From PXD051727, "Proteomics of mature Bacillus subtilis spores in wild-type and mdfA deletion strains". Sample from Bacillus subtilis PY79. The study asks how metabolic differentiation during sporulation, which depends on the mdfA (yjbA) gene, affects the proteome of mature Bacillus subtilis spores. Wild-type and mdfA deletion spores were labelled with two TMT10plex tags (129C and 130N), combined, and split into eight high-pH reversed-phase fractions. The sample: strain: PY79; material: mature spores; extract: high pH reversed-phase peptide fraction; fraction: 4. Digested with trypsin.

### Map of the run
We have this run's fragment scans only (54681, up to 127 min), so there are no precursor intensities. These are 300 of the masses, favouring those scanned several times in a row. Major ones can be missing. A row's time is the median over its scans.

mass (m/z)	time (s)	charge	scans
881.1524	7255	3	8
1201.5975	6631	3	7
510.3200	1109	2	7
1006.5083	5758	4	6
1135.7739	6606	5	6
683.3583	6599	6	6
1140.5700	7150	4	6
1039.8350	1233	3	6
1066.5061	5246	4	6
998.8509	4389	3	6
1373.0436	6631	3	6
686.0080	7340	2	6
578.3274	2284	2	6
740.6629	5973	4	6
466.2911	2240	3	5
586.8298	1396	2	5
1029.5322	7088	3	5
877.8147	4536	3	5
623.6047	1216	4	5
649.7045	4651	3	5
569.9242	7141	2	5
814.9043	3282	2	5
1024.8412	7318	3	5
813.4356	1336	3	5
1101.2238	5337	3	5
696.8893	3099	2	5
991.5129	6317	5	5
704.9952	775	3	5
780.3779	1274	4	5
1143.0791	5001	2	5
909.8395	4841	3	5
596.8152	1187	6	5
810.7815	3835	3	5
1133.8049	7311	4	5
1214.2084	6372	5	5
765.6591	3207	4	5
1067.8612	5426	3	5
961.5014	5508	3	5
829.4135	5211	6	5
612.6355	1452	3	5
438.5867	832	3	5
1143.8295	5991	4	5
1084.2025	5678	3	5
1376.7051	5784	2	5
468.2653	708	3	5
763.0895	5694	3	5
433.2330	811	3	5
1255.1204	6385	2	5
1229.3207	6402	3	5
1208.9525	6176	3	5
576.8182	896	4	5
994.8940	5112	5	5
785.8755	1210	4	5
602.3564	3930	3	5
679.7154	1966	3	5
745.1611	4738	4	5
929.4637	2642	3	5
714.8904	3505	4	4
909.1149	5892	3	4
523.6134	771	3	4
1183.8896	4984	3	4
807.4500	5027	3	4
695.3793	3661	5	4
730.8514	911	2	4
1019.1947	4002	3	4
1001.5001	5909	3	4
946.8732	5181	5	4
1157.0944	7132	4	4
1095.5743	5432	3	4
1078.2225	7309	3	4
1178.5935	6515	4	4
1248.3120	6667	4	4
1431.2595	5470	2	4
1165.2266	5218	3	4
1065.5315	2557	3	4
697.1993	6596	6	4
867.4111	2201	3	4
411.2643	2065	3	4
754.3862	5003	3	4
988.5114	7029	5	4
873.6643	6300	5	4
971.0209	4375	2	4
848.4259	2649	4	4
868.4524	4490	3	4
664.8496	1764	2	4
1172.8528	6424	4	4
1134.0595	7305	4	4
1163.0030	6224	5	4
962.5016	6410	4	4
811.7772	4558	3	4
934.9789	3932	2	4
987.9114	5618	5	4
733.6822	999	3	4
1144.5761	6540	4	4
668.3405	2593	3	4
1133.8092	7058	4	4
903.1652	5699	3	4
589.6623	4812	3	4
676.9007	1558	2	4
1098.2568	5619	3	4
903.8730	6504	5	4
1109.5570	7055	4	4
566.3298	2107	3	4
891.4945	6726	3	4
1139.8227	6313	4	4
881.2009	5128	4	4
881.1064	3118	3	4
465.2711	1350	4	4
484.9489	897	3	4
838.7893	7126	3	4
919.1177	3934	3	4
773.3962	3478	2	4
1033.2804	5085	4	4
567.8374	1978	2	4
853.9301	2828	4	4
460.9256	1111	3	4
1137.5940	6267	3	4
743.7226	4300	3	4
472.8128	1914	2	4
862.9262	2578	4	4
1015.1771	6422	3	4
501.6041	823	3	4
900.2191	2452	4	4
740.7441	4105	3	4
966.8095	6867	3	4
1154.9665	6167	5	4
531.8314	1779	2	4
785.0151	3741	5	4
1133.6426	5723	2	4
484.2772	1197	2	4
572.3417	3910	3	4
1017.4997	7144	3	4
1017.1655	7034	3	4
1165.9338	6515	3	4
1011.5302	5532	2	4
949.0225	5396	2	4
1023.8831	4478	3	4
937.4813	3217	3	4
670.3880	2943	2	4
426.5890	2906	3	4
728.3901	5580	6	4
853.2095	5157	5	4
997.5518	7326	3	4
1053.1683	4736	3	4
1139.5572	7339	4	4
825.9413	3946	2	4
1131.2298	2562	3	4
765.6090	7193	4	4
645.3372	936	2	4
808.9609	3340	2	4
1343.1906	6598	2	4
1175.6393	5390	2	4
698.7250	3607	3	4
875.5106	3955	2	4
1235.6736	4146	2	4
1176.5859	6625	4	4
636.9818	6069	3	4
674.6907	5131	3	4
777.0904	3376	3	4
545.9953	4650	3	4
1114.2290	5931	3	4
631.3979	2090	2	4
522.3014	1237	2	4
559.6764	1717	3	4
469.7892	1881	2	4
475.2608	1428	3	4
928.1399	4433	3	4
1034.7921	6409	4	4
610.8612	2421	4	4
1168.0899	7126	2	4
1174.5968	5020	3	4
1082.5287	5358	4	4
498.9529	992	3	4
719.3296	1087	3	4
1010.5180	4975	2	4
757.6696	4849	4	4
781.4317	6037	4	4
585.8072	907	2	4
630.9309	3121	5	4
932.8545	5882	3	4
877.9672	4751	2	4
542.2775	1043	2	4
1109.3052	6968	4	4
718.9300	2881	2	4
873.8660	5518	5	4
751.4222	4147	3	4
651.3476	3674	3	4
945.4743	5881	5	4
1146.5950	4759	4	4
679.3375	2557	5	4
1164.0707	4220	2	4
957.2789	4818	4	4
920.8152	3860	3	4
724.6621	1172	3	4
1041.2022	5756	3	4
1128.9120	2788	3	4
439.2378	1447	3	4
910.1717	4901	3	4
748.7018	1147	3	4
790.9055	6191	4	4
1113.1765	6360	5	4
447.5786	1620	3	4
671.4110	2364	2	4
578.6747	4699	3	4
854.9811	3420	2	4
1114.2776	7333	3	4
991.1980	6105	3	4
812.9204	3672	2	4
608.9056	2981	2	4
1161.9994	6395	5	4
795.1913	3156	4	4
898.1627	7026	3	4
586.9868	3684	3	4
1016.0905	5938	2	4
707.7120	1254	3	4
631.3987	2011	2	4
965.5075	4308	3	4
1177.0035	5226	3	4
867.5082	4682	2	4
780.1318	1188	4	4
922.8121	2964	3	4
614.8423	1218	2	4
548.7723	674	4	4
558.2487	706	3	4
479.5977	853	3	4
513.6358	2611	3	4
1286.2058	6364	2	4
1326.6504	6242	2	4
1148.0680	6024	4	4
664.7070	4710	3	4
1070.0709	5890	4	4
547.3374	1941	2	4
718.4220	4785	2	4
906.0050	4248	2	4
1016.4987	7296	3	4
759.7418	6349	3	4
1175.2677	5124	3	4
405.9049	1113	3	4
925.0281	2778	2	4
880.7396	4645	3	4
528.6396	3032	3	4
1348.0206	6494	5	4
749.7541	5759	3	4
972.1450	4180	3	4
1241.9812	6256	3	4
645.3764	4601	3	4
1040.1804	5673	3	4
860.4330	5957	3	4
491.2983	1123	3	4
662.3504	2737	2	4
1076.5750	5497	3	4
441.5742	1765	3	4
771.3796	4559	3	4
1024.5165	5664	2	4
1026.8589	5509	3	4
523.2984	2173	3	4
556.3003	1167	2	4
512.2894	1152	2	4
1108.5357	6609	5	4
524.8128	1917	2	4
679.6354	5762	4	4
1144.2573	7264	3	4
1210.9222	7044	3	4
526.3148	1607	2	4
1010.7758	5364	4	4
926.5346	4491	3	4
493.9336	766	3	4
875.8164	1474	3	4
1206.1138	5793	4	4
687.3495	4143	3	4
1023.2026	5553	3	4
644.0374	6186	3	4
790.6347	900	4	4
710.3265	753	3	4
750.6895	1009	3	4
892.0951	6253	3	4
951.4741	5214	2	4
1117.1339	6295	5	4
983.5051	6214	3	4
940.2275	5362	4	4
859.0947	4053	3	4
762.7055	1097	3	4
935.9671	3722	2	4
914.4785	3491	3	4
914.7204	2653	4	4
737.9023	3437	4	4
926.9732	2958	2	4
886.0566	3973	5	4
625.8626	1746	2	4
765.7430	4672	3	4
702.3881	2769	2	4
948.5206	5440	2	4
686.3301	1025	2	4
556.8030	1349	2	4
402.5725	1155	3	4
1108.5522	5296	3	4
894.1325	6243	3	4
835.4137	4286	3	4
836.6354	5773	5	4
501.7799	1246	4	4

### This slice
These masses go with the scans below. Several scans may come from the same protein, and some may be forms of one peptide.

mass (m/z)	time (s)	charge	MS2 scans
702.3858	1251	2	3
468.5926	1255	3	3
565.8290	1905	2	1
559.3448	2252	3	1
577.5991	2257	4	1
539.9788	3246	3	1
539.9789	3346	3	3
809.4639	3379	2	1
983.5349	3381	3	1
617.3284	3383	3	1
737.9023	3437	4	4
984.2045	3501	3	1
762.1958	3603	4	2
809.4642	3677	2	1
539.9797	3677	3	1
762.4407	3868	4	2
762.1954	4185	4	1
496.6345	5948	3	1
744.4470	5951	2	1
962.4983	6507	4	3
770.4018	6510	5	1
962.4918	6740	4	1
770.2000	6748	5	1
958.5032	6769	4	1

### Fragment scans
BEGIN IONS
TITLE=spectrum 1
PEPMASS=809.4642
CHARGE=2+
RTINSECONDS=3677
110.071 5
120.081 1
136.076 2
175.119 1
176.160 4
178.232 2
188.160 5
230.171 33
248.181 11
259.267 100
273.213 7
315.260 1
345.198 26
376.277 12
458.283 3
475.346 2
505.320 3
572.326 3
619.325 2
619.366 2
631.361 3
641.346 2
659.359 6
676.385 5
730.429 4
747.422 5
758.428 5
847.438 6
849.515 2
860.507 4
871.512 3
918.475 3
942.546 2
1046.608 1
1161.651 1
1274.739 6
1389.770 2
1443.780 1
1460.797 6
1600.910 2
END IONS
Fragment ions: y1 +K[+229.1629] = 376.277 | y2 +E = 505.320 | y3 +N = 619.366 | y4 +G = 676.385 | y5 +A = 747.422 | y6 +L = 860.507 | y8 +SV = 1046.608 | b1 +[+229.1629]-N[+0.9840] = 345.198 | b2 +L = 458.283 | b3 +N = 572.326 | b4 +S = 659.359 | b5 +V = 758.428 | b6 +L = 871.512 | b7 +A = 942.546 | b4-H2O = 641.346 | a4 = 631.361 | a5 = 730.429 | intact tag = 230.171
Call: [+229.1629]-N[+0.9840]LNSVLAGNEK[+229.1629] (confident, 99%)
Source protein: Arginase (rocF, P39138)

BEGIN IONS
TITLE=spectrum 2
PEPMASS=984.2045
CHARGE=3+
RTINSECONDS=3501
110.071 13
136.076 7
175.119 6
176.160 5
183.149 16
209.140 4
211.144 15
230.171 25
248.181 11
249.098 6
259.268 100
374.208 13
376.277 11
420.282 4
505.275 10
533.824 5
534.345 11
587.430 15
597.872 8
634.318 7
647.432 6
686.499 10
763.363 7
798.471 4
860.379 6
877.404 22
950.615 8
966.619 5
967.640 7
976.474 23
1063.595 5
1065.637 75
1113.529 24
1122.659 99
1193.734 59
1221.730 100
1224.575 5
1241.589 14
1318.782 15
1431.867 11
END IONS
Fragment ions: y1 +R = 175.119 | y5 = 505.275 | y6 +E = 634.318 | y7 +E = 763.363 | y8 +N = 877.404 | y9 +V = 976.474 | y10 +H = 1113.529 | y11 +Q = 1241.589 | b1 +[+229.1629]-K[+229.1629] = 587.430 | b2 +V = 686.499 | b4 +TY = 950.615 | b5 +N[+0.9840] = 1065.637 | b6 +G = 1122.659 | b7 +V = 1221.730 | b8 +P = 1318.782 | b9 +I = 1431.867 | y8-NH3 = 860.379 | y11-NH3 = 1224.575 | a7 = 1193.734 | internal PI-CO = 183.149 | internal PI = 211.144 | internal PIY = 374.208 | imm. H = 110.071 | imm. Y = 136.076 | intact tag = 230.171
Call: [+229.1629]-K[+229.1629]VTYN[+0.9840]GVPIYIQHVNEETGTAR picked at isotope +2 (probable, 90%)
Source protein: Small, acid-soluble spore protein H (sspH, O31552)

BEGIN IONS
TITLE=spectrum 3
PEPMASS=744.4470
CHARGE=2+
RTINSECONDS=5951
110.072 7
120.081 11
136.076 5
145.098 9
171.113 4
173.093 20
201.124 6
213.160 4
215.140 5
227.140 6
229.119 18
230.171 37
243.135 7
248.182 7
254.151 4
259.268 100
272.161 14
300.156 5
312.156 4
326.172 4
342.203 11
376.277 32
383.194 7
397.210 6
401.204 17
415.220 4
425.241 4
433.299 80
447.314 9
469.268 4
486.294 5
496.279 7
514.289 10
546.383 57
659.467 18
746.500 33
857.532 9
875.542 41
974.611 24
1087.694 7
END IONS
Fragment ions: y1 +K[+229.1629] = 376.277 | y2 +G = 433.299 | y3 +L = 546.383 | y4 +L = 659.467 | y5 +S = 746.500 | y6 +E = 875.542 | y7 +V = 974.611 | y8 +L = 1087.694 | b2 +TA = 173.093 | b3 +V = 272.161 | b4 +E = 401.204 | b5 +L = 514.289 | y6-H2O = 857.532 | b3-H2O = 254.151 | b4-H2O = 383.194 | b5-H2O = 496.279 | a2 = 145.098 | a5 = 486.294 | internal AV = 171.113 | internal SL = 201.124 | internal LV = 213.160 | internal EL-CO = 215.140 | internal VE = 229.119 | internal EL = 243.135 | internal AVE = 300.156 | internal VEL = 342.203 | intact tag = 230.171
Call: TAVELVESLLGK[+229.1629] (confident, 99%)
Source protein: Arginase (rocF, P39138)

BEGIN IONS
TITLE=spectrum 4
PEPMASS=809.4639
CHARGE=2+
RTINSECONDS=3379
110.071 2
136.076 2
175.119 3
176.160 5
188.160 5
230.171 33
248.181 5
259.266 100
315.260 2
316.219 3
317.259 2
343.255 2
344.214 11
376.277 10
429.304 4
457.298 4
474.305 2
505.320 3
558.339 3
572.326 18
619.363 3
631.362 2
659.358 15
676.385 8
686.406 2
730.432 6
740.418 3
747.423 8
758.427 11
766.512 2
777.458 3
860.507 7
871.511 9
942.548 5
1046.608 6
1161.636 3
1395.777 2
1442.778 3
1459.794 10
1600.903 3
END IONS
Same precursor as scan 1, but 5 min earlier. A modification may sit on another residue here, which would move the fragments between the two sites. Recurring here: scan 1's b7, y1, y2, y3, y4, y5, y6 and y8.
Fragment ions: y1 +K[+229.1629] = 376.277 | y2 +E = 505.320 | y3 +N = 619.363 | y4 +G = 676.385 | y5 +A = 747.423 | y6 +L = 860.507 | y8 +SV = 1046.608 | y9 +N[+0.9840] = 1161.636 | b1 +[+229.1629]-N = 344.214 | b2 +L = 457.298 | b3 +N[+0.9840] = 572.326 | b4 +S = 659.358 | b5 +V = 758.427 | b6 +L = 871.511 | b7 +A = 942.548 | b5-H2O = 740.418 | a1 = 316.219 | a2 = 429.304 | a4 = 631.362 | a5 = 730.432 | intact tag = 230.171
Call: [+229.1629]-NLN[+0.9840]SVLAGNEK[+229.1629] (confident, 99%)
Source protein: Arginase (rocF, P39138)

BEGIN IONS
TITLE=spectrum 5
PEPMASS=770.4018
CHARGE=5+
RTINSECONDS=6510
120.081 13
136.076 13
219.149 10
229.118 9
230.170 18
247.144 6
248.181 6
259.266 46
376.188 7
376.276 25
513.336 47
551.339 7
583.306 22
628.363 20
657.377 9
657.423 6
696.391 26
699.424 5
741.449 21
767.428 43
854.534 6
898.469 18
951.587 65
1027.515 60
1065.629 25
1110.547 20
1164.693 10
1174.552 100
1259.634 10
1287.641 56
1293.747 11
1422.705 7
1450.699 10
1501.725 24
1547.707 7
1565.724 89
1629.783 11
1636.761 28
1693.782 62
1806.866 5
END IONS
Fragment ions: y1 +K[+229.1629] = 376.276 | y2 +H = 513.336 | y3 +D = 628.363 | y4 +L = 741.449 | y5 +I = 854.534 | y6 +P = 951.587 | y7 +N = 1065.629 | y8 +V = 1164.693 | y9 +E = 1293.747 | b3 +[+229.1629]-ESH = 583.306 | b4 +L = 696.391 | b5 +A = 767.428 | b6 +M = 898.469 | b7 +E = 1027.515 | b8 +M[+15.9949] = 1174.552 | b9 +L = 1287.641 | b10 +Y = 1450.699 | b11 +D = 1565.724 | b12 +A = 1636.761 | b13 +G = 1693.782 | b14 +I = 1806.866 | b8-CH4SO = 1110.547 | b11-CH4SO = 1501.725 | b11-H2O = 1547.707 | b13-CH4SO = 1629.783 | a9 = 1259.634 | a10 = 1422.705 | internal FV-CO = 219.149 | internal VE = 229.118 | internal FV = 247.144 | internal EFV = 376.188 | imm. F = 120.081 | imm. Y = 136.076 | intact tag = 230.170
Call: [+229.1629]-ESHLAMEM[+15.9949]LYDAGIITSAEFVEVNPILDHK[+229.1629] picked at isotope +1 (confident, 98%)
Source protein: Arginase (rocF, P39138)

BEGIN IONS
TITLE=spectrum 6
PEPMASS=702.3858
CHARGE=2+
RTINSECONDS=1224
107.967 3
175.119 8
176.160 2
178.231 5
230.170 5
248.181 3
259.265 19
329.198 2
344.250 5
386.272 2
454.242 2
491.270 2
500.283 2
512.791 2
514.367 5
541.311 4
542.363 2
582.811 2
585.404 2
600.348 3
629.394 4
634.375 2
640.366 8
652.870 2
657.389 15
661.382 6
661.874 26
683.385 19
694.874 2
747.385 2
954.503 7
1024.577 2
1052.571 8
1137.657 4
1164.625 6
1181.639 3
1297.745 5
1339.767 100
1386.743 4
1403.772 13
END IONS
Fragment ions: y1 +R = 175.119 | y6 = 600.348 | y7 +M[+15.9949] = 747.385 | b1 +[+229.1629]-R = 386.272 | b3 +GV = 542.363 | b4 +D = 657.389 | y7-CH4SO = 683.385 | y10-CH4SO = 954.503 | b4-NH3 = 640.366 | b9-CH4SO = 1052.571 | a3 = 514.367 | a4 = 629.394 | prec = 1403.772 | intact tag = 230.170
Call: [+229.1629]-RGVDM[+15.9949]GPSAIR (probable, 90%)
Source protein: Arginase (rocF, P39138)

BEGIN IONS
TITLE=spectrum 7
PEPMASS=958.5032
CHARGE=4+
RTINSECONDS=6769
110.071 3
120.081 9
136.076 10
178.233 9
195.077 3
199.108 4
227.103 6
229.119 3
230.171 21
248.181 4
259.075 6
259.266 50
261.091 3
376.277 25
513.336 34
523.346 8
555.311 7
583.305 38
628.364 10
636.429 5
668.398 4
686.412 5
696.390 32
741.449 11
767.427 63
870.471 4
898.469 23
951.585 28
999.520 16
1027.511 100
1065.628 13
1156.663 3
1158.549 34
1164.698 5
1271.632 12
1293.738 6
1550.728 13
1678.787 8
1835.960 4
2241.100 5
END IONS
Fragment ions: y1 +K[+229.1629] = 376.277 | y2 +H = 513.336 | y3 +D = 628.364 | y4 +L = 741.449 | y6 +PI = 951.585 | y7 +N = 1065.628 | y8 +V = 1164.698 | y9 +E = 1293.738 | b3 +[+229.1629]-ESH = 583.305 | b4 +L = 696.390 | b5 +A = 767.427 | b6 +M = 898.469 | b7 +E = 1027.511 | b8 +M = 1158.549 | b9 +L = 1271.632 | a3 = 555.311 | a4 = 668.398 | a6 = 870.471 | a7 = 999.520 | internal VE = 229.119 | internal ME = 261.091 | imm. H = 110.071 | imm. F = 120.081 | imm. Y = 136.076 | intact tag = 230.171
Call: [+229.1629]-ESHLAMEMLYDAGIITSAEFVEVNPILDHK[+229.1629] (confident, 99%)
Source protein: Arginase (rocF, P39138)

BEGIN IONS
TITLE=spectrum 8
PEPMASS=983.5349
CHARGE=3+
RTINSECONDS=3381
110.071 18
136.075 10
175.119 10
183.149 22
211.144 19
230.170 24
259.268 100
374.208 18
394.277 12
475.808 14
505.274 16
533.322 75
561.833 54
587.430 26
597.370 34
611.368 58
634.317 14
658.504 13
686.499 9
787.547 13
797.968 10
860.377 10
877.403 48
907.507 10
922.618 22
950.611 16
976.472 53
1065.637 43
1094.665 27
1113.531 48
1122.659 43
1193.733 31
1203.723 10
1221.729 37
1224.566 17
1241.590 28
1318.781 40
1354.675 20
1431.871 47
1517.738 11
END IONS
Fragment ions: y1 +R = 175.119 | y5 = 505.274 | y6 +E = 634.317 | y8 +NE = 877.403 | y9 +V = 976.472 | y10 +H = 1113.531 | y11 +Q = 1241.590 | y12 +I = 1354.675 | y13 +Y = 1517.738 | b1 +[+229.1629]-K[+229.1629] = 587.430 | b2 +V = 686.499 | b3 +T = 787.547 | b3²⁺ = 394.277 | b4 +Y = 950.611 | b4²⁺ = 475.808 | b5 +N[+0.9840] = 1065.637 | b5²⁺ = 533.322 | b6 +G = 1122.659 | b6²⁺ = 561.833 | b7 +V = 1221.729 | b7²⁺ = 611.368 | b8 +P = 1318.781 | b9 +I = 1431.871 | b10²⁺ +Y = 797.968 | y8-NH3 = 860.377 | y11-NH3 = 1224.566 | b7-H2O = 1203.723 | a2 = 658.504 | a4 = 922.618 | a6 = 1094.665 | a7 = 1193.733 | internal PI-CO = 183.149 | internal PI = 211.144 | internal PIY = 374.208 | imm. H = 110.071 | imm. Y = 136.075 | intact tag = 230.170
Call: [+229.1629]-K[+229.1629]VTYN[+0.9840]GVPIYIQHVNEETGTAR (confident, 99%)
Source protein: Small, acid-soluble spore protein H (sspH, O31552)

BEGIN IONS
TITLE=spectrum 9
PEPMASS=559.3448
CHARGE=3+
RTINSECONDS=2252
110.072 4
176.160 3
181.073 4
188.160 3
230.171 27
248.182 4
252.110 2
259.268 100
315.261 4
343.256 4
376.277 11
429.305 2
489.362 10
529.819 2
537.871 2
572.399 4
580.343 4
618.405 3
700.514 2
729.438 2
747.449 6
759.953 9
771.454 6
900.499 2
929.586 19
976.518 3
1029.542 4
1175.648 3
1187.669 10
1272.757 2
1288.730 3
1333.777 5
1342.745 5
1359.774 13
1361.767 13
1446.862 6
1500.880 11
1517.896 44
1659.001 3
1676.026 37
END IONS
Fragment ions: y1 +K[+229.1629] = 376.277 | y2 +L = 489.362 | y3 +E = 618.405 | y4 +E = 747.449 | y6 +ND = 976.518 | y7 +K[+229.1629] = 1333.777 | b1 +[+229.1629]-I = 343.256 | b2 +K[+229.1629] = 700.514 | b4 +ND = 929.586 | b5²⁺ +E = 529.819 | b6 +E = 1187.669 | y4-H2O = 729.438 | a1 = 315.261 | prec = 1676.026 | intact tag = 230.171
Call: [+229.1629]-IK[+229.1629]NDEELK[+229.1629] (confident, 99%)
Source protein: Arginase (rocF, P39138)

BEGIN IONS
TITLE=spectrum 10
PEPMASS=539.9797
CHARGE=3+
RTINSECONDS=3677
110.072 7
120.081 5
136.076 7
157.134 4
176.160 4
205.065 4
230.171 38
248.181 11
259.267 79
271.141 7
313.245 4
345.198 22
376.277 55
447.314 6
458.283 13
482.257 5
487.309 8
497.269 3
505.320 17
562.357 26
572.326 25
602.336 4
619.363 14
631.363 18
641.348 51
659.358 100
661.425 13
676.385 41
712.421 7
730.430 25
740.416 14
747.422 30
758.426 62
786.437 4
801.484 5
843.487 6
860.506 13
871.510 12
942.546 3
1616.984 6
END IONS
Same neutral mass as scan 1, in a different charge state and at about the same time. Recurring here: scan 1's b6, b7, y1, y2, y3, y4, y5 and y6.
Fragment ions: y1 +K[+229.1629] = 376.277 | y2 +E = 505.320 | y3 +N = 619.363 | y4 +G = 676.385 | y5 +A = 747.422 | y6 +L = 860.506 | b1 +[+229.1629]-N[+0.9840] = 345.198 | b2 +L = 458.283 | b3 +N = 572.326 | b4 +S = 659.358 | b5 +V = 758.426 | b6 +L = 871.510 | b7 +A = 942.546 | y2-H2O = 487.309 | y3-NH3 = 602.336 | y6-NH3 = 843.487 | b4-H2O = 641.348 | b5-H2O = 740.416 | a4 = 631.363 | a5 = 730.430 | intact tag = 230.171
Call: [+229.1629]-N[+0.9840]LNSVLAGNEK[+229.1629] (confident, 99%)
Source protein: Arginase (rocF, P39138)

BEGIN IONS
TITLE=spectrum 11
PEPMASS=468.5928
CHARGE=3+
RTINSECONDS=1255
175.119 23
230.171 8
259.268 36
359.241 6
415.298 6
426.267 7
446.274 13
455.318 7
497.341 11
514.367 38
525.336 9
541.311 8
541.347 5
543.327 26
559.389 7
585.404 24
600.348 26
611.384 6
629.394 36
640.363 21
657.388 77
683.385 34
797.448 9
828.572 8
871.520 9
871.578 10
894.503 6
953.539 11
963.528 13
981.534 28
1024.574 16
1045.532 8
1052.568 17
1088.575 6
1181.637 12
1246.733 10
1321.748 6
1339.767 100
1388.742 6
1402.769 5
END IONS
Same neutral mass as scan 6, at another charge. The peaks in common include scan 6's b4, y1 and y6.
Fragment ions: y1 +R = 175.119 | y3 +AI = 359.241 | y4 +S = 446.274 | y5 +P = 543.327 | y6 +G = 600.348 | b4 = 657.388 | b8 = 1045.532 | y7-CH4SO = 683.385 | b2-NH3 = 426.267 | b3-NH3 = 525.336 | b4-NH3 = 640.363 | b6-CH4SO = 797.448 | b7-CH4SO = 894.503 | b8-CH4SO = 981.534 | b9-CH4SO = 1052.568 | a2 = 415.298 | a3 = 514.367 | a4 = 629.394 | intact tag = 230.171
Call: [+229.1629]-RGVDM[+15.9949]GPSAIR (confident, 99%)
Source protein: Arginase (rocF, P39138)

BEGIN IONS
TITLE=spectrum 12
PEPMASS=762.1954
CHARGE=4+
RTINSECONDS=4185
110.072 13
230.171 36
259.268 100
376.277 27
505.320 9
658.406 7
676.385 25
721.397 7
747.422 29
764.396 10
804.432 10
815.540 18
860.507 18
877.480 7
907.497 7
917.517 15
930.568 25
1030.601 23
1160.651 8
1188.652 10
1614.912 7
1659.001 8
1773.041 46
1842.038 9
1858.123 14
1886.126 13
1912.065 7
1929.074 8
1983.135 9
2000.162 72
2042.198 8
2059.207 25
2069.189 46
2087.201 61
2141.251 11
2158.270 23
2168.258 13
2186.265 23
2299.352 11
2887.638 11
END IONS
Against scan 10, this peptide measures about 1427.84 Da heavier. Shared peaks include scan 10's y1, y2, y4, y5 and y6. Shifted by that mass: scan 10's b1 to 1773.041 (b9 here), b2 to 1886.126 (b10 here), b3 to 2000.162 (b11 here), b4 to 2087.201 (b12 here), b5 to 2186.265 (b13 here).
Fragment ions: y1 +K[+229.1629] = 376.277 | y2 +E = 505.320 | y4 +GN = 676.385 | y5 +A = 747.422 | y6 +L = 860.507 | y9 +NSV = 1160.651 | y13 = 1858.123 | b3 +[+229.1629]-IK[+229.1629]N[+0.9840] = 815.540 | b4 +D = 930.568 | b6 +EE = 1188.652 | b8 +LK[+229.1629] = 1659.001 | b9 +N = 1773.041 | b10 +L = 1886.126 | b11 +N = 2000.162 | b12 +S = 2087.201 | b13 +V = 2186.265 | b14 +L = 2299.352 | b11-NH3 = 1983.135 | b12-H2O = 2069.189 | b13-H2O = 2168.258 | a12 = 2059.207 | a13 = 2158.270 | intact tag = 230.171
Call: [+229.1629]-IK[+229.1629]N[+0.9840]DEELK[+229.1629]NLNSVLAGNEK[+229.1629] (confident, 98%)
Source protein: Arginase (rocF, P39138)

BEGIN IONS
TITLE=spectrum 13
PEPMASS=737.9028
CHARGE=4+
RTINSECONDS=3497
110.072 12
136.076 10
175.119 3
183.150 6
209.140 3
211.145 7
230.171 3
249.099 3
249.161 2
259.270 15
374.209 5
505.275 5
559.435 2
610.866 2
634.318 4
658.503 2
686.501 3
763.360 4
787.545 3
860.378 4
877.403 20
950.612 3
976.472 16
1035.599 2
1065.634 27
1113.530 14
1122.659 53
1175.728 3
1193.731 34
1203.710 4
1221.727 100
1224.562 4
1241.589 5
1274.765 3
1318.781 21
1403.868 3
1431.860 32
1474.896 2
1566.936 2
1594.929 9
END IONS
Same neutral mass as scan 8, in a different charge state, but 2 min later. The peaks in common include scan 8's b9, y1, y5, y6, y8, y9, y10 and y11.
Fragment ions: y1 +R = 175.119 | y5 = 505.275 | y6 +E = 634.318 | y7 +E = 763.360 | y8 +N = 877.403 | y9 +V = 976.472 | y10 +H = 1113.530 | y11 +Q = 1241.589 | b2 +[+229.1629]-K[+229.1629]V = 686.501 | b3 +T = 787.545 | b4 +Y = 950.612 | b5 +N[+0.9840] = 1065.634 | b6 +G = 1122.659 | b7 +V = 1221.727 | b8 +P = 1318.781 | b9 +I = 1431.860 | b10 +Y = 1594.929 | y8-NH3 = 860.378 | y11-NH3 = 1224.562 | b7-H2O = 1203.710 | a1 = 559.435 | a2 = 658.503 | a7 = 1193.731 | a9 = 1403.868 | a10 = 1566.936 | internal PI-CO = 183.150 | internal PI = 211.145 | internal PIY = 374.209 | imm. H = 110.072 | imm. Y = 136.076 | intact tag = 230.171
Call: [+229.1629]-K[+229.1629]VTYN[+0.9840]GVPIYIQHVNEETGTAR (confident, 99%)
Source protein: Small, acid-soluble spore protein H (sspH, O31552)

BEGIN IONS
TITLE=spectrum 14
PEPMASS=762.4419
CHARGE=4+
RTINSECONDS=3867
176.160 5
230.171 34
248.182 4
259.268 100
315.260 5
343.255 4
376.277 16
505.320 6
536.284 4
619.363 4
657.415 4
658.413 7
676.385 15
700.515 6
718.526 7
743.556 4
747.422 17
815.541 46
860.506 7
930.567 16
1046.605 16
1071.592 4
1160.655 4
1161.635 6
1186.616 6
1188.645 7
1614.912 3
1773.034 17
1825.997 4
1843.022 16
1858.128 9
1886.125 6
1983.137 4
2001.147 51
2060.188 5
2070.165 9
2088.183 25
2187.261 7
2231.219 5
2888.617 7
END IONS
Compared with scan 12, the neutral mass is about 0.99 Da heavier. Recurring here: scan 12's b6, b9, b10, y1, y2, y4, y5 and y6. Moved by the same mass: scan 12's b11 to 2001.147, b12 to 2088.183, b13 to 2187.261, y9 to 1161.635.
Fragment ions: y1 +K[+229.1629] = 376.277 | y2 +E = 505.320 | y3 +N = 619.363 | y4 +G = 676.385 | y5 +A = 747.422 | y6 +L = 860.506 | y8 +SV = 1046.605 | y9 +N[+0.9840] = 1161.635 | b1 +[+229.1629]-I = 343.255 | b2 +K[+229.1629] = 700.515 | b3 +N[+0.9840] = 815.541 | b4 +D = 930.567 | b6 +EE = 1188.645 | b9 +LK[+229.1629]N = 1773.034 | b10 +L = 1886.125 | b11 +N[+0.9840] = 2001.147 | b12 +S = 2088.183 | b13 +V = 2187.261 | b11-H2O = 1983.137 | b12-H2O = 2070.165 | a1 = 315.260 | a6 = 1160.655 | a10 = 1858.128 | a12 = 2060.188 | intact tag = 230.171
Call: [+229.1629]-IK[+229.1629]N[+0.9840]DEELK[+229.1629]NLN[+0.9840]SVLAGNEK[+229.1629] (probable, 95%)
Source protein: Arginase (rocF, P39138)

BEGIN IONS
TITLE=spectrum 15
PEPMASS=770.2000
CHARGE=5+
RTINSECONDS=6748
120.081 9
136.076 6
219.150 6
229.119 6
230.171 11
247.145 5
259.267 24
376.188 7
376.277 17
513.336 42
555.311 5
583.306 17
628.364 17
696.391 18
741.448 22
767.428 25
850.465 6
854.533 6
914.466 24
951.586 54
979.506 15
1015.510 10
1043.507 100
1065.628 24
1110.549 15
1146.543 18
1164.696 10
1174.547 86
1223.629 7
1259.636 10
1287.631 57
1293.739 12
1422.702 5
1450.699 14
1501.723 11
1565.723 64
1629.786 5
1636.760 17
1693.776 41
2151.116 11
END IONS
Against scan 7, this peptide measures about 15.98 Da heavier. Recurring here: scan 7's y1, y2, y3, y4, y6, y7, y8 and y9. Shifted by that mass: that scan's b6 to 914.466, b7 to 1043.507, b8 to 1174.547, b9 to 1287.631.
Fragment ions: y1 +K[+229.1629] = 376.277 | y2 +H = 513.336 | y3 +D = 628.364 | y4 +L = 741.448 | y5 +I = 854.533 | y6 +P = 951.586 | y7 +N = 1065.628 | y8 +V = 1164.696 | y9 +E = 1293.739 | b3 +[+229.1629]-ESH = 583.306 | b4 +L = 696.391 | b5 +A = 767.428 | b6 +M[+15.9949] = 914.466 | b7 +E = 1043.507 | b8 +M = 1174.547 | b9 +L = 1287.631 | b10 +Y = 1450.699 | b11 +D = 1565.723 | b12 +A = 1636.760 | b13 +G = 1693.776 | b6-CH4SO = 850.465 | b7-CH4SO = 979.506 | b8-CH4SO = 1110.549 | b9-CH4SO = 1223.629 | b11-CH4SO = 1501.723 | b13-CH4SO = 1629.786 | a3 = 555.311 | a7 = 1015.510 | a9 = 1259.636 | a10 = 1422.702 | internal FV-CO = 219.150 | internal VE = 229.119 | internal FV = 247.145 | internal EFV = 376.188 | imm. F = 120.081 | imm. Y = 136.076 | intact tag = 230.171
Call: [+229.1629]-ESHLAM[+15.9949]EMLYDAGIITSAEFVEVNPILDHK[+229.1629] (confident, 98%)
Source protein: Arginase (rocF, P39138)

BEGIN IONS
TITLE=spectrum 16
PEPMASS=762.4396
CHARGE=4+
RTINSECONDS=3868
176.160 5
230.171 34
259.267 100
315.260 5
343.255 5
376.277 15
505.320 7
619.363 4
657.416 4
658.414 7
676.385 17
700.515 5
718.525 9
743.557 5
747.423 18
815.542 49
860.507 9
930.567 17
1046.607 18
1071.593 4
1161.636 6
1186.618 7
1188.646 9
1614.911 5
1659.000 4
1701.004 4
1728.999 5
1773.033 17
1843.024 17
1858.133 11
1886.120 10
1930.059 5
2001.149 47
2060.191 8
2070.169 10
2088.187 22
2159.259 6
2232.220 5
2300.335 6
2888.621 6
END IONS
The same precursor as scan 14 and at about the same time. Recurring here: scan 14's y1, y2, y3, y4, y5, y6, y8 and y9.
Fragment ions: y1 +K[+229.1629] = 376.277 | y2 +E = 505.320 | y3 +N = 619.363 | y4 +G = 676.385 | y5 +A = 747.423 | y6 +L = 860.507 | y8 +SV = 1046.607 | y9 +N[+0.9840] = 1161.636 | y16 = 2232.220 | b1 +[+229.1629]-I = 343.255 | b2 +K[+229.1629] = 700.515 | b3 +N[+0.9840] = 815.542 | b4 +D = 930.567 | b6 +EE = 1188.646 | b8 +LK[+229.1629] = 1659.000 | b9 +N = 1773.033 | b10 +L = 1886.120 | b11 +N[+0.9840] = 2001.149 | b12 +S = 2088.187 | b14 +VL = 2300.335 | y12-NH3 = 1728.999 | b12-H2O = 2070.169 | a1 = 315.260 | a10 = 1858.133 | a12 = 2060.191 | intact tag = 230.171
Call: [+229.1629]-IK[+229.1629]N[+0.9840]DEELK[+229.1629]NLN[+0.9840]SVLAGNEK[+229.1629] (confident, 98%)
Source protein: Arginase (rocF, P39138)

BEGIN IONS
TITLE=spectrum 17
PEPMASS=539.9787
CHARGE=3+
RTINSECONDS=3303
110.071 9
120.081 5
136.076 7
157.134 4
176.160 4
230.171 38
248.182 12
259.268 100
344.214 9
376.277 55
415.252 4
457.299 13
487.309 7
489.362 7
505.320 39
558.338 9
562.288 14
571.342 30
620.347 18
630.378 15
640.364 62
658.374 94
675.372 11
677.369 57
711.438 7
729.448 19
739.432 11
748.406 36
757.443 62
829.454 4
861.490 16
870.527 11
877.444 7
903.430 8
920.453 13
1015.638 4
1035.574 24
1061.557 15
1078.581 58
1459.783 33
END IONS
Same neutral mass as scan 4, in a different charge state. A modification may sit on another residue here, which would move the fragments between the two sites. The peaks in common include that scan's b1, b2, y1 and y2.
Fragment ions: y1 +K[+229.1629] = 376.277 | y2 +E = 505.320 | y3 +N[+0.9840] = 620.347 | y4 +G = 677.369 | y5 +A = 748.406 | y6 +L = 861.490 | b1 +[+229.1629]-N = 344.214 | b2 +L = 457.299 | b3 +N = 571.342 | b4 +S = 658.374 | b5 +V = 757.443 | b6 +L = 870.527 | y2-H2O = 487.309 | b4-H2O = 640.364 | b5-H2O = 739.432 | a4 = 630.378 | a5 = 729.448 | intact tag = 230.171
Call: [+229.1629]-NLNSVLAGN[+0.9840]EK[+229.1629] (confident, 99%)
Source protein: Arginase (rocF, P39138)

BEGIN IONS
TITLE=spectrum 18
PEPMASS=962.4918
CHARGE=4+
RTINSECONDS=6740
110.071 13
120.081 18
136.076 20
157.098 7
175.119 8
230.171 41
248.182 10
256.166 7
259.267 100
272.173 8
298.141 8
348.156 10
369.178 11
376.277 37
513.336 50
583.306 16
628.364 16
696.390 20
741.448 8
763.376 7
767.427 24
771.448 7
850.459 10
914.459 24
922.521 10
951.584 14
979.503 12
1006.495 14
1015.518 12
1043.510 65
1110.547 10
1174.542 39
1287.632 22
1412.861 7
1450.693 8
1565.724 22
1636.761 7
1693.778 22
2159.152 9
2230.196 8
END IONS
Same neutral mass as scan 15, in a different charge state and at about the same time. Recurring here: scan 15's b11, b12, b13, y1, y2, y3, y4 and y6.
Fragment ions: y1 +K[+229.1629] = 376.277 | y2 +H = 513.336 | y3 +D = 628.364 | y4 +L = 741.448 | y6 +PI = 951.584 | b3 +[+229.1629]-ESH = 583.306 | b4 +L = 696.390 | b5 +A = 767.427 | b6 +M[+15.9949] = 914.459 | b7 +E = 1043.510 | b8 +M = 1174.542 | b9 +L = 1287.632 | b10 +Y = 1450.693 | b11 +D = 1565.724 | b12 +A = 1636.761 | b13 +G = 1693.778 | b6-CH4SO = 850.459 | b7-CH4SO = 979.503 | b8-CH4SO = 1110.547 | a7 = 1015.518 | internal AEF = 348.156 | imm. H = 110.071 | imm. F = 120.081 | imm. Y = 136.076 | intact tag = 230.171
Call: [+229.1629]-ESHLAM[+15.9949]EMLYDAGIITSAEFVEVNPILDHK[+229.1629] (probable, 90%)
Source protein: Arginase (rocF, P39138)

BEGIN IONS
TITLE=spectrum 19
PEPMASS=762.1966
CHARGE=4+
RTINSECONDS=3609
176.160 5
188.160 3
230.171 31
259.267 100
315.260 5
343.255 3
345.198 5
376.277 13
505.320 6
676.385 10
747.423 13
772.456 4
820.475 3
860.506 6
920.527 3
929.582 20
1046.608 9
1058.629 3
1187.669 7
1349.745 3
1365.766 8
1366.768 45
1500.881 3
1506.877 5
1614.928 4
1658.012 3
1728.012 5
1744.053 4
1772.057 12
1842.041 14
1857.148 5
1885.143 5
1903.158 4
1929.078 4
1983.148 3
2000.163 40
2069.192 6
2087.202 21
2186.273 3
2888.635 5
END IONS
Same precursor as scan 12, but 10 min earlier. A modification may sit on another residue here, which would move the fragments between the two sites. Recurring here: that scan's b11, b12, b13, y1, y2, y4, y5 and y6.
Fragment ions: y1 +K[+229.1629] = 376.277 | y2 +E = 505.320 | y4 +GN = 676.385 | y5 +A = 747.423 | y6 +L = 860.506 | y8 +SV = 1046.608 | b1 +[+229.1629]-I = 343.255 | b4 +K[+229.1629]ND = 929.582 | b5 +E = 1058.629 | b6 +E = 1187.669 | b8 +LK[+229.1629] = 1658.012 | b9 +N = 1772.057 | b10 +L = 1885.143 | b11 +N[+0.9840] = 2000.163 | b12 +S = 2087.202 | b13 +V = 2186.273 | y12-H2O = 1728.012 | b11-NH3 = 1983.148 | b12-H2O = 2069.192 | a1 = 315.260 | a9 = 1744.053 | a10 = 1857.148 | intact tag = 230.171
Call: [+229.1629]-IK[+229.1629]NDEELK[+229.1629]NLN[+0.9840]SVLAGNEK[+229.1629] (probable, 90%)
Source protein: Arginase (rocF, P39138)

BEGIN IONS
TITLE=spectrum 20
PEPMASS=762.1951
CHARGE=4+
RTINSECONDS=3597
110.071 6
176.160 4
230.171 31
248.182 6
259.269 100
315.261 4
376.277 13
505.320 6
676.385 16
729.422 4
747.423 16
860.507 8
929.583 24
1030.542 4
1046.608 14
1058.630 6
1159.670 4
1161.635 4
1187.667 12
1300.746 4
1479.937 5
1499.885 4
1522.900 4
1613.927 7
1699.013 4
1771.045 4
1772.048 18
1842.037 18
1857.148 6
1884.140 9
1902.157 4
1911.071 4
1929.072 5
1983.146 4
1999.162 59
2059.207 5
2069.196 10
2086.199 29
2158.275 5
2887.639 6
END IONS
Same precursor as scan 12, but 10 min earlier. A modification may sit on another residue here, which would move the fragments between the two sites. The peaks in common include that scan's y1, y2, y4, y5 and y6.
Fragment ions: y1 +K[+229.1629] = 376.277 | y2 +E = 505.320 | y4 +GN = 676.385 | y5 +A = 747.423 | y6 +L = 860.507 | y8 +SV = 1046.608 | y9 +N[+0.9840] = 1161.635 | b4 = 929.583 | b5 +E = 1058.630 | b6 +E = 1187.667 | b7 +L = 1300.746 | b9 +K[+229.1629]N = 1772.048 | b13³⁺ = 729.422 | b11-NH3 = 1983.146 | b12-H2O = 2069.196 | a1 = 315.261 | a6 = 1159.670 | intact tag = 230.171
Call: [+229.1629]-IK[+229.1629]NDEELK[+229.1629]NLN[+0.9840]SVLAGNEK[+229.1629] (probable, 95%)
Source protein: Arginase (rocF, P39138)

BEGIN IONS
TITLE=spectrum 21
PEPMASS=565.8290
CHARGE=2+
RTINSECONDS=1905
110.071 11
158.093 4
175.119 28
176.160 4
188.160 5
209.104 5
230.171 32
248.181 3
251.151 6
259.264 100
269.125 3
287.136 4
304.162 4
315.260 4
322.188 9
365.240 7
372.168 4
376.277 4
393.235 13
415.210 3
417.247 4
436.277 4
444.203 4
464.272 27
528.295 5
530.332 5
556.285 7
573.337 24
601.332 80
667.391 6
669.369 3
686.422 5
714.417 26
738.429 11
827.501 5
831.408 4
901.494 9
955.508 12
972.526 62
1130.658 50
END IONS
Fragment ions: y1 +R = 175.119 | y2 +E = 304.162 | y3 +I = 417.247 | y4 +L = 530.332 | y5 +H = 667.391 | y6 +A = 738.429 | b1 +[+229.1629]-Y = 393.235 | b2 +A = 464.272 | b3 +H = 601.332 | b4 +L = 714.417 | b5 +I = 827.501 | y1-NH3 = 158.093 | y2-NH3 = 287.136 | a1 = 365.240 | a2 = 436.277 | a3 = 573.337 | a4 = 686.422 | prec = 1130.658 | internal AH = 209.104 | internal HL = 251.151 | internal AHL = 322.188 | imm. H = 110.071 | intact tag = 230.171
Call: [+229.1629]-YAHLIER (confident, 99%)
Source protein: Arginase (rocF, P39138)

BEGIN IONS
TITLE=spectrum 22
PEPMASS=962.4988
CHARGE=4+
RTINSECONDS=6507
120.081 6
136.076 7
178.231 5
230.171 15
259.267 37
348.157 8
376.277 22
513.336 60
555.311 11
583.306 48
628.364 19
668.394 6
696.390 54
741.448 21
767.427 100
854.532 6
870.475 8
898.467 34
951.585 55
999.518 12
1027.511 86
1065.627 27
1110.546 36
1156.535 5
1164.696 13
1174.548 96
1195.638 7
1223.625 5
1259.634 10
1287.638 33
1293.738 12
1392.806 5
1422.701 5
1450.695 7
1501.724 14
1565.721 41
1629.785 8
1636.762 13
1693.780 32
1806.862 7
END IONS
Same neutral mass as scan 15, in a different charge state, but 4 min earlier. A modification may sit on another residue here, which would move the fragments between the two sites. Recurring here: that scan's y2, y3, y4, y5, y6, y7, y8 and y9.
Fragment ions: y1 +K[+229.1629] = 376.277 | y2 +H = 513.336 | y3 +D = 628.364 | y4 +L = 741.448 | y5 +I = 854.532 | y6 +P = 951.585 | y7 +N = 1065.627 | y8 +V = 1164.696 | y9 +E = 1293.738 | y10 +V = 1392.806 | y13²⁺ +AEF = 870.475 | b3 +[+229.1629]-ESH = 583.306 | b4 +L = 696.390 | b5 +A = 767.427 | b6 +M = 898.467 | b7 +E = 1027.511 | b8 +M[+15.9949] = 1174.548 | b9 +L = 1287.638 | b10 +Y = 1450.695 | b11 +D = 1565.721 | b12 +A = 1636.762 | b13 +G = 1693.780 | b14 +I = 1806.862 | b8-CH4SO = 1110.546 | b8-H2O = 1156.535 | b9-CH4SO = 1223.625 | b11-CH4SO = 1501.724 | b13-CH4SO = 1629.785 | a3 = 555.311 | a4 = 668.394 | a7 = 999.518 | a9 = 1259.634 | a10 = 1422.701 | internal AEF = 348.157 | imm. F = 120.081 | imm. Y = 136.076 | intact tag = 230.171
Call: [+229.1629]-ESHLAMEM[+15.9949]LYDAGIITSAEFVEVNPILDHK[+229.1629] (confident, 98%)
Source protein: Arginase (rocF, P39138)

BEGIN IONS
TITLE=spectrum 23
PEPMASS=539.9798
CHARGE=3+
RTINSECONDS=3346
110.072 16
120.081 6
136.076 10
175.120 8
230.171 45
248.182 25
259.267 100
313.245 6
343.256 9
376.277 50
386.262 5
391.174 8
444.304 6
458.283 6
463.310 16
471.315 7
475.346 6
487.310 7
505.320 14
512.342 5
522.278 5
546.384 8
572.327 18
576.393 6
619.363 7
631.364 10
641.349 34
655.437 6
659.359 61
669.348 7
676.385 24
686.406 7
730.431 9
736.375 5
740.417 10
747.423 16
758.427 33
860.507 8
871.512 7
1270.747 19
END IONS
The same precursor as scan 10, but 6 min earlier. Shared peaks include that scan's b5, b6, y1, y2, y3, y4, y5 and y6.
Fragment ions: y1 +K[+229.1629] = 376.277 | y2 +E = 505.320 | y3 +N = 619.363 | y4 +G = 676.385 | y5 +A = 747.423 | y6 +L = 860.507 | b2 +[+229.1629]-N[+0.9840]L = 458.283 | b3 +N = 572.327 | b4 +S = 659.359 | b5 +V = 758.427 | b6 +L = 871.512 | y2-H2O = 487.310 | b4-H2O = 641.349 | b5-H2O = 740.417 | a4 = 631.364 | a5 = 730.431 | intact tag = 230.171
Call: [+229.1629]-N[+0.9840]LNSVLAGNEK[+229.1629] (probable, 95%)
Source protein: Arginase (rocF, P39138)

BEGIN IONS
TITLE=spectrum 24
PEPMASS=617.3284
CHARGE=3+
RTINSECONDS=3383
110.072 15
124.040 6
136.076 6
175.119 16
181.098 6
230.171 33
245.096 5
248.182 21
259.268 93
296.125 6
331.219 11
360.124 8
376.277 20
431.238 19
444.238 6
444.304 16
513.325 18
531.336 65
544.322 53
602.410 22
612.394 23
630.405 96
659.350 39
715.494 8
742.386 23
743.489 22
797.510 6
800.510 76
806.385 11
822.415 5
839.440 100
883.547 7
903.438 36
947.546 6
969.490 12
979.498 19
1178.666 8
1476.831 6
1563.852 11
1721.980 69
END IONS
Fragment ions: y1 +R = 175.119 | y4 +GQA = 431.238 | y5 +L = 544.322 | y6 +D = 659.350 | y7 +M[+15.9949] = 806.385 | y8 +P = 903.438 | b1 +[+229.1629]-T = 331.219 | b2 +I = 444.304 | b3 +S = 531.336 | b4 +V = 630.405 | b5 +I = 743.489 | b6 +G = 800.510 | b7 +M[+15.9949] = 947.546 | y7-CH4SO = 742.386 | y8-CH4SO = 839.440 | b3-H2O = 513.325 | b4-H2O = 612.394 | b7-CH4SO = 883.547 | a4 = 602.410 | a5 = 715.494 | internal M[+15.9949]P = 245.096 | internal PM[+15.9949]D = 360.124 | intact tag = 230.171
Call: [+229.1629]-TISVIGM[+15.9949]PM[+15.9949]DLGQAR (confident, 99%)
Source protein: Arginase (rocF, P39138)

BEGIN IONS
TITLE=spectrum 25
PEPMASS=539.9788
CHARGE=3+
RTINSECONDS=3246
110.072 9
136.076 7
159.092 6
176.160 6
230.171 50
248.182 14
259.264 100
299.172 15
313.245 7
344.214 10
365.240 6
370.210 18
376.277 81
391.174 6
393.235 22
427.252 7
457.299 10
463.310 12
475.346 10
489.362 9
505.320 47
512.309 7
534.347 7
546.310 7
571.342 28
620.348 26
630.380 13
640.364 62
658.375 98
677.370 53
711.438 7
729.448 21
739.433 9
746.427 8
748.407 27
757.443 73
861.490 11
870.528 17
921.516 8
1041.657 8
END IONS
The same precursor as scan 17. Recurring here: that scan's b5, b6, y1, y2, y3, y4, y5 and y6.
Fragment ions: y1 +K[+229.1629] = 376.277 | y2 +E = 505.320 | y3 +N[+0.9840] = 620.348 | y4 +G = 677.370 | y5 +A = 748.407 | y6 +L = 861.490 | b1 +[+229.1629]-N = 344.214 | b2 +L = 457.299 | b3 +N = 571.342 | b4 +S = 658.375 | b5 +V = 757.443 | b6 +L = 870.528 | b4-H2O = 640.364 | b5-H2O = 739.433 | a4 = 630.380 | a5 = 729.448 | intact tag = 230.171
Call: [+229.1629]-NLNSVLAGN[+0.9840]EK[+229.1629] (confident, 99%)
Source protein: Arginase (rocF, P39138)

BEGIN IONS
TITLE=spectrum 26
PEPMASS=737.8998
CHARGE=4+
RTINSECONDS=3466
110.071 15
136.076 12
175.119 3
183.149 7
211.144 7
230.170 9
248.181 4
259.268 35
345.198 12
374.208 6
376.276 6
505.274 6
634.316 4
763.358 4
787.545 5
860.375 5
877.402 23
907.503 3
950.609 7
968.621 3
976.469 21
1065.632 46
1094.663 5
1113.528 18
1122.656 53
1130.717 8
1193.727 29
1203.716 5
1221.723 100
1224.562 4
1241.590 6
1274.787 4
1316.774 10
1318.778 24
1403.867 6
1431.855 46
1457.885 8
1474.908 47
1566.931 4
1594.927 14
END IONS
Same precursor as scan 13. Recurring here: that scan's y1, y5, y6, y7, y8, y9, y10 and y11.
Fragment ions: y1 +R = 175.119 | y5 = 505.274 | y6 +E = 634.316 | y7 +E = 763.358 | y8 +N = 877.402 | y9 +V = 976.469 | y10 +H = 1113.528 | y11 +Q = 1241.590 | b3 +[+229.1629]-K[+229.1629]VT = 787.545 | b4 +Y = 950.609 | b5 +N[+0.9840] = 1065.632 | b6 +G = 1122.656 | b7 +V = 1221.723 | b8 +P = 1318.778 | b9 +I = 1431.855 | b10 +Y = 1594.927 | y8-NH3 = 860.375 | y11-NH3 = 1224.562 | b7-H2O = 1203.716 | a6 = 1094.663 | a7 = 1193.727 | a9 = 1403.867 | a10 = 1566.931 | internal PI-CO = 183.149 | internal PI = 211.144 | internal PIY = 374.208 | imm. H = 110.071 | imm. Y = 136.076 | intact tag = 230.170
Call: [+229.1629]-K[+229.1629]VTYN[+0.9840]GVPIYIQHVNEETGTAR (confident, 99%)
Source protein: Small, acid-soluble spore protein H (sspH, O31552)

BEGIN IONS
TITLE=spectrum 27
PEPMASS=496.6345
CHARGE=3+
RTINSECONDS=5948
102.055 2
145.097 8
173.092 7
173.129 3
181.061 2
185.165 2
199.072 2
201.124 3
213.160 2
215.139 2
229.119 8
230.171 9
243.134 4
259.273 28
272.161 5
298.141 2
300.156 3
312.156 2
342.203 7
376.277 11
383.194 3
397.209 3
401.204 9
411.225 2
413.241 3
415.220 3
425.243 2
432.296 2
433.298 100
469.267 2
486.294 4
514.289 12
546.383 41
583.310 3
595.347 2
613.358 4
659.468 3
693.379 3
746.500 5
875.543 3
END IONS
The same neutral mass as scan 3, in a different charge state and at about the same time. Shared peaks include scan 3's b4, b5, y1, y2, y3, y4, y5 and y6.
Fragment ions: y1 +K[+229.1629] = 376.277 | y2 +G = 433.298 | y3 +L = 546.383 | y4 +L = 659.468 | y5 +S = 746.500 | y6 +E = 875.543 | b2 +TA = 173.092 | b3 +V = 272.161 | b4 +E = 401.204 | b5 +L = 514.289 | b6 +V = 613.358 | b4-H2O = 383.194 | b6-H2O = 595.347 | a2 = 145.097 | a5 = 486.294 | internal SL-CO = 173.129 | internal LV-CO = 185.165 | internal SL = 201.124 | internal LV = 213.160 | internal EL-CO = 215.139 | internal VE = 229.119 | internal EL = 243.134 | internal AVE = 300.156 | internal VEL = 342.203 | internal AVEL = 413.241 | imm. E = 102.055 | intact tag = 230.171
Call: TAVELVESLLGK[+229.1629] (confident, 99%)
Source protein: Arginase (rocF, P39138)

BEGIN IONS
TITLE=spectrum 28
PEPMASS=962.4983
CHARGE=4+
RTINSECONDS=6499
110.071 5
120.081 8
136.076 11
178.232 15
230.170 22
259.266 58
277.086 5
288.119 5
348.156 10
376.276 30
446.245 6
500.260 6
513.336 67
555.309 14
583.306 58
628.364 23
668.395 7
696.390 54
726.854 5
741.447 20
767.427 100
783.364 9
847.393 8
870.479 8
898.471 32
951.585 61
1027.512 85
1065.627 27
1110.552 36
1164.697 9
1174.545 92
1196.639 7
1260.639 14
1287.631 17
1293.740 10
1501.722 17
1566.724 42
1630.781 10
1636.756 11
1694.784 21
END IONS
Same neutral mass as scan 15, at another charge, but 4 min earlier. A modification may sit on another residue here, which would move the fragments between the two sites. The peaks in common include that scan's y1, y2, y3, y4, y6, y7, y8 and y9.
Fragment ions: y1 +K[+229.1629] = 376.276 | y2 +H = 513.336 | y3 +D = 628.364 | y4 +L = 741.447 | y6 +PI = 951.585 | y7 +N = 1065.627 | y8 +V = 1164.697 | y9 +E = 1293.740 | y13²⁺ = 870.479 | b2 +[+229.1629]-ES = 446.245 | b3 +H = 583.306 | b4 +L = 696.390 | b5 +A = 767.427 | b6 +M = 898.471 | b7 +E = 1027.512 | b8 +M[+15.9949] = 1174.545 | b9 +L = 1287.631 | b11²⁺ +YD = 783.364 | b12 +A = 1636.756 | b13²⁺ +G = 847.393 | b8-CH4SO = 1110.552 | b11-CH4SO = 1501.722 | a3 = 555.309 | a4 = 668.395 | internal EM[+15.9949] = 277.086 | internal SAE = 288.119 | internal AEF = 348.156 | imm. H = 110.071 | imm. F = 120.081 | imm. Y = 136.076 | intact tag = 230.170
Call: [+229.1629]-ESHLAMEM[+15.9949]LYDAGIITSAEFVEVNPILDHK[+229.1629] (confident, 98%)
Source protein: Arginase (rocF, P39138)

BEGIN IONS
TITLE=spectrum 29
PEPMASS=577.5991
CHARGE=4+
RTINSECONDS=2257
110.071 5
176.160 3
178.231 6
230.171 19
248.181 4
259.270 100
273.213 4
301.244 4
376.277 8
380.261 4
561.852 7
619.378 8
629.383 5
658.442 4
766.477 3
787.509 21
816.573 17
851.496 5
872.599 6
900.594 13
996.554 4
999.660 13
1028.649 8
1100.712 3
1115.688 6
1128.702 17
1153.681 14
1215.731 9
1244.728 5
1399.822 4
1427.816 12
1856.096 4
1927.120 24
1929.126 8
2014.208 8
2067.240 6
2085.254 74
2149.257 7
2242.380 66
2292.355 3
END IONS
Fragment ions: y1 +K[+229.1629] = 376.277 | b3 +[+229.1629]-AK[+229.1629]E = 787.509 | b4 +I = 900.594 | b5 +V = 999.660 | b6 +E = 1128.702 | b7 +S = 1215.731 | b9 +PD = 1427.816 | y3-CH4SO = 816.573 | y5-CH4SO = 1028.649 | y6-CH4SO = 1115.688 | y7-CH4SO = 1244.728 | a1 = 273.213 | a4 = 872.599 | a6 = 1100.712 | a9 = 1399.822 | intact tag = 230.171
Call: [+229.1629]-AK[+229.1629]EIVESPDM[+15.9949]K[+229.1629]K[+229.1629] (confident, 99%)
Source protein: Small, acid-soluble spore protein H (sspH, O31552)

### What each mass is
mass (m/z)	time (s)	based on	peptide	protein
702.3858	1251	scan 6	[+229.1629]-RGVDM[+15.9949]GPSAIR	rocF
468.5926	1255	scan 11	[+229.1629]-RGVDM[+15.9949]GPSAIR	rocF
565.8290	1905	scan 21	[+229.1629]-YAHLIER	rocF
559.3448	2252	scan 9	[+229.1629]-IK[+229.1629]NDEELK[+229.1629]	rocF
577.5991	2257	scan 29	[+229.1629]-AK[+229.1629]EIVESPDM[+15.9949]K[+229.1629]K[+229.1629]	sspH
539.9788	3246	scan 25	[+229.1629]-NLNSVLAGN[+0.9840]EK[+229.1629]	rocF
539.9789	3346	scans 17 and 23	[+229.1629]-NLNSVLAGN[+0.9840]EK[+229.1629]	rocF
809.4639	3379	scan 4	[+229.1629]-NLN[+0.9840]SVLAGNEK[+229.1629]	rocF
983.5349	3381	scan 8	[+229.1629]-K[+229.1629]VTYN[+0.9840]GVPIYIQHVNEETGTAR	sspH
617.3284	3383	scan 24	[+229.1629]-TISVIGM[+15.9949]PM[+15.9949]DLGQAR	rocF
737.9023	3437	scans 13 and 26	[+229.1629]-K[+229.1629]VTYN[+0.9840]GVPIYIQHVNEETGTAR	sspH
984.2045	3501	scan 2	[+229.1629]-K[+229.1629]VTYN[+0.9840]GVPIYIQHVNEETGTAR picked at isotope +2	sspH
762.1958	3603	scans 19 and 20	[+229.1629]-IK[+229.1629]NDEELK[+229.1629]NLN[+0.9840]SVLAGNEK[+229.1629]	rocF
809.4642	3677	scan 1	[+229.1629]-N[+0.9840]LNSVLAGNEK[+229.1629]	rocF
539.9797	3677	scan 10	[+229.1629]-N[+0.9840]LNSVLAGNEK[+229.1629]	rocF
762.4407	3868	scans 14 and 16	[+229.1629]-IK[+229.1629]N[+0.9840]DEELK[+229.1629]NLN[+0.9840]SVLAGNEK[+229.1629]	rocF
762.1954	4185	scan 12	[+229.1629]-IK[+229.1629]N[+0.9840]DEELK[+229.1629]NLNSVLAGNEK[+229.1629]	rocF
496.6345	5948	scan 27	TAVELVESLLGK[+229.1629]	rocF
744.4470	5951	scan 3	TAVELVESLLGK[+229.1629]	rocF
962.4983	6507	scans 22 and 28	[+229.1629]-ESHLAMEM[+15.9949]LYDAGIITSAEFVEVNPILDHK[+229.1629]	rocF
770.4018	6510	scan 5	[+229.1629]-ESHLAMEM[+15.9949]LYDAGIITSAEFVEVNPILDHK[+229.1629] picked at isotope +1	rocF
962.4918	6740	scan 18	[+229.1629]-ESHLAM[+15.9949]EMLYDAGIITSAEFVEVNPILDHK[+229.1629]	rocF
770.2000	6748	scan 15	[+229.1629]-ESHLAM[+15.9949]EMLYDAGIITSAEFVEVNPILDHK[+229.1629]	rocF
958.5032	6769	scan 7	[+229.1629]-ESHLAMEMLYDAGIITSAEFVEVNPILDHK[+229.1629]	rocF

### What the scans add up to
- Scans 1, 3, 4, 5, 6, 7, 9, 10, 11, 12, 14, 15, 16, 17, 18, 19, 20, 21, 22, 23, 24, 25, 27 and 28: 8 peptides of Arginase (rocF, P39138). These scans cover residues 4-36, 57-75, 247-276 and 282-293 of its 296 residues.
- Scans 2, 8, 13, 26 and 29: 2 peptides of Small, acid-soluble spore protein H (sspH, O31552). These scans cover residues 6-38 of its 59 residues.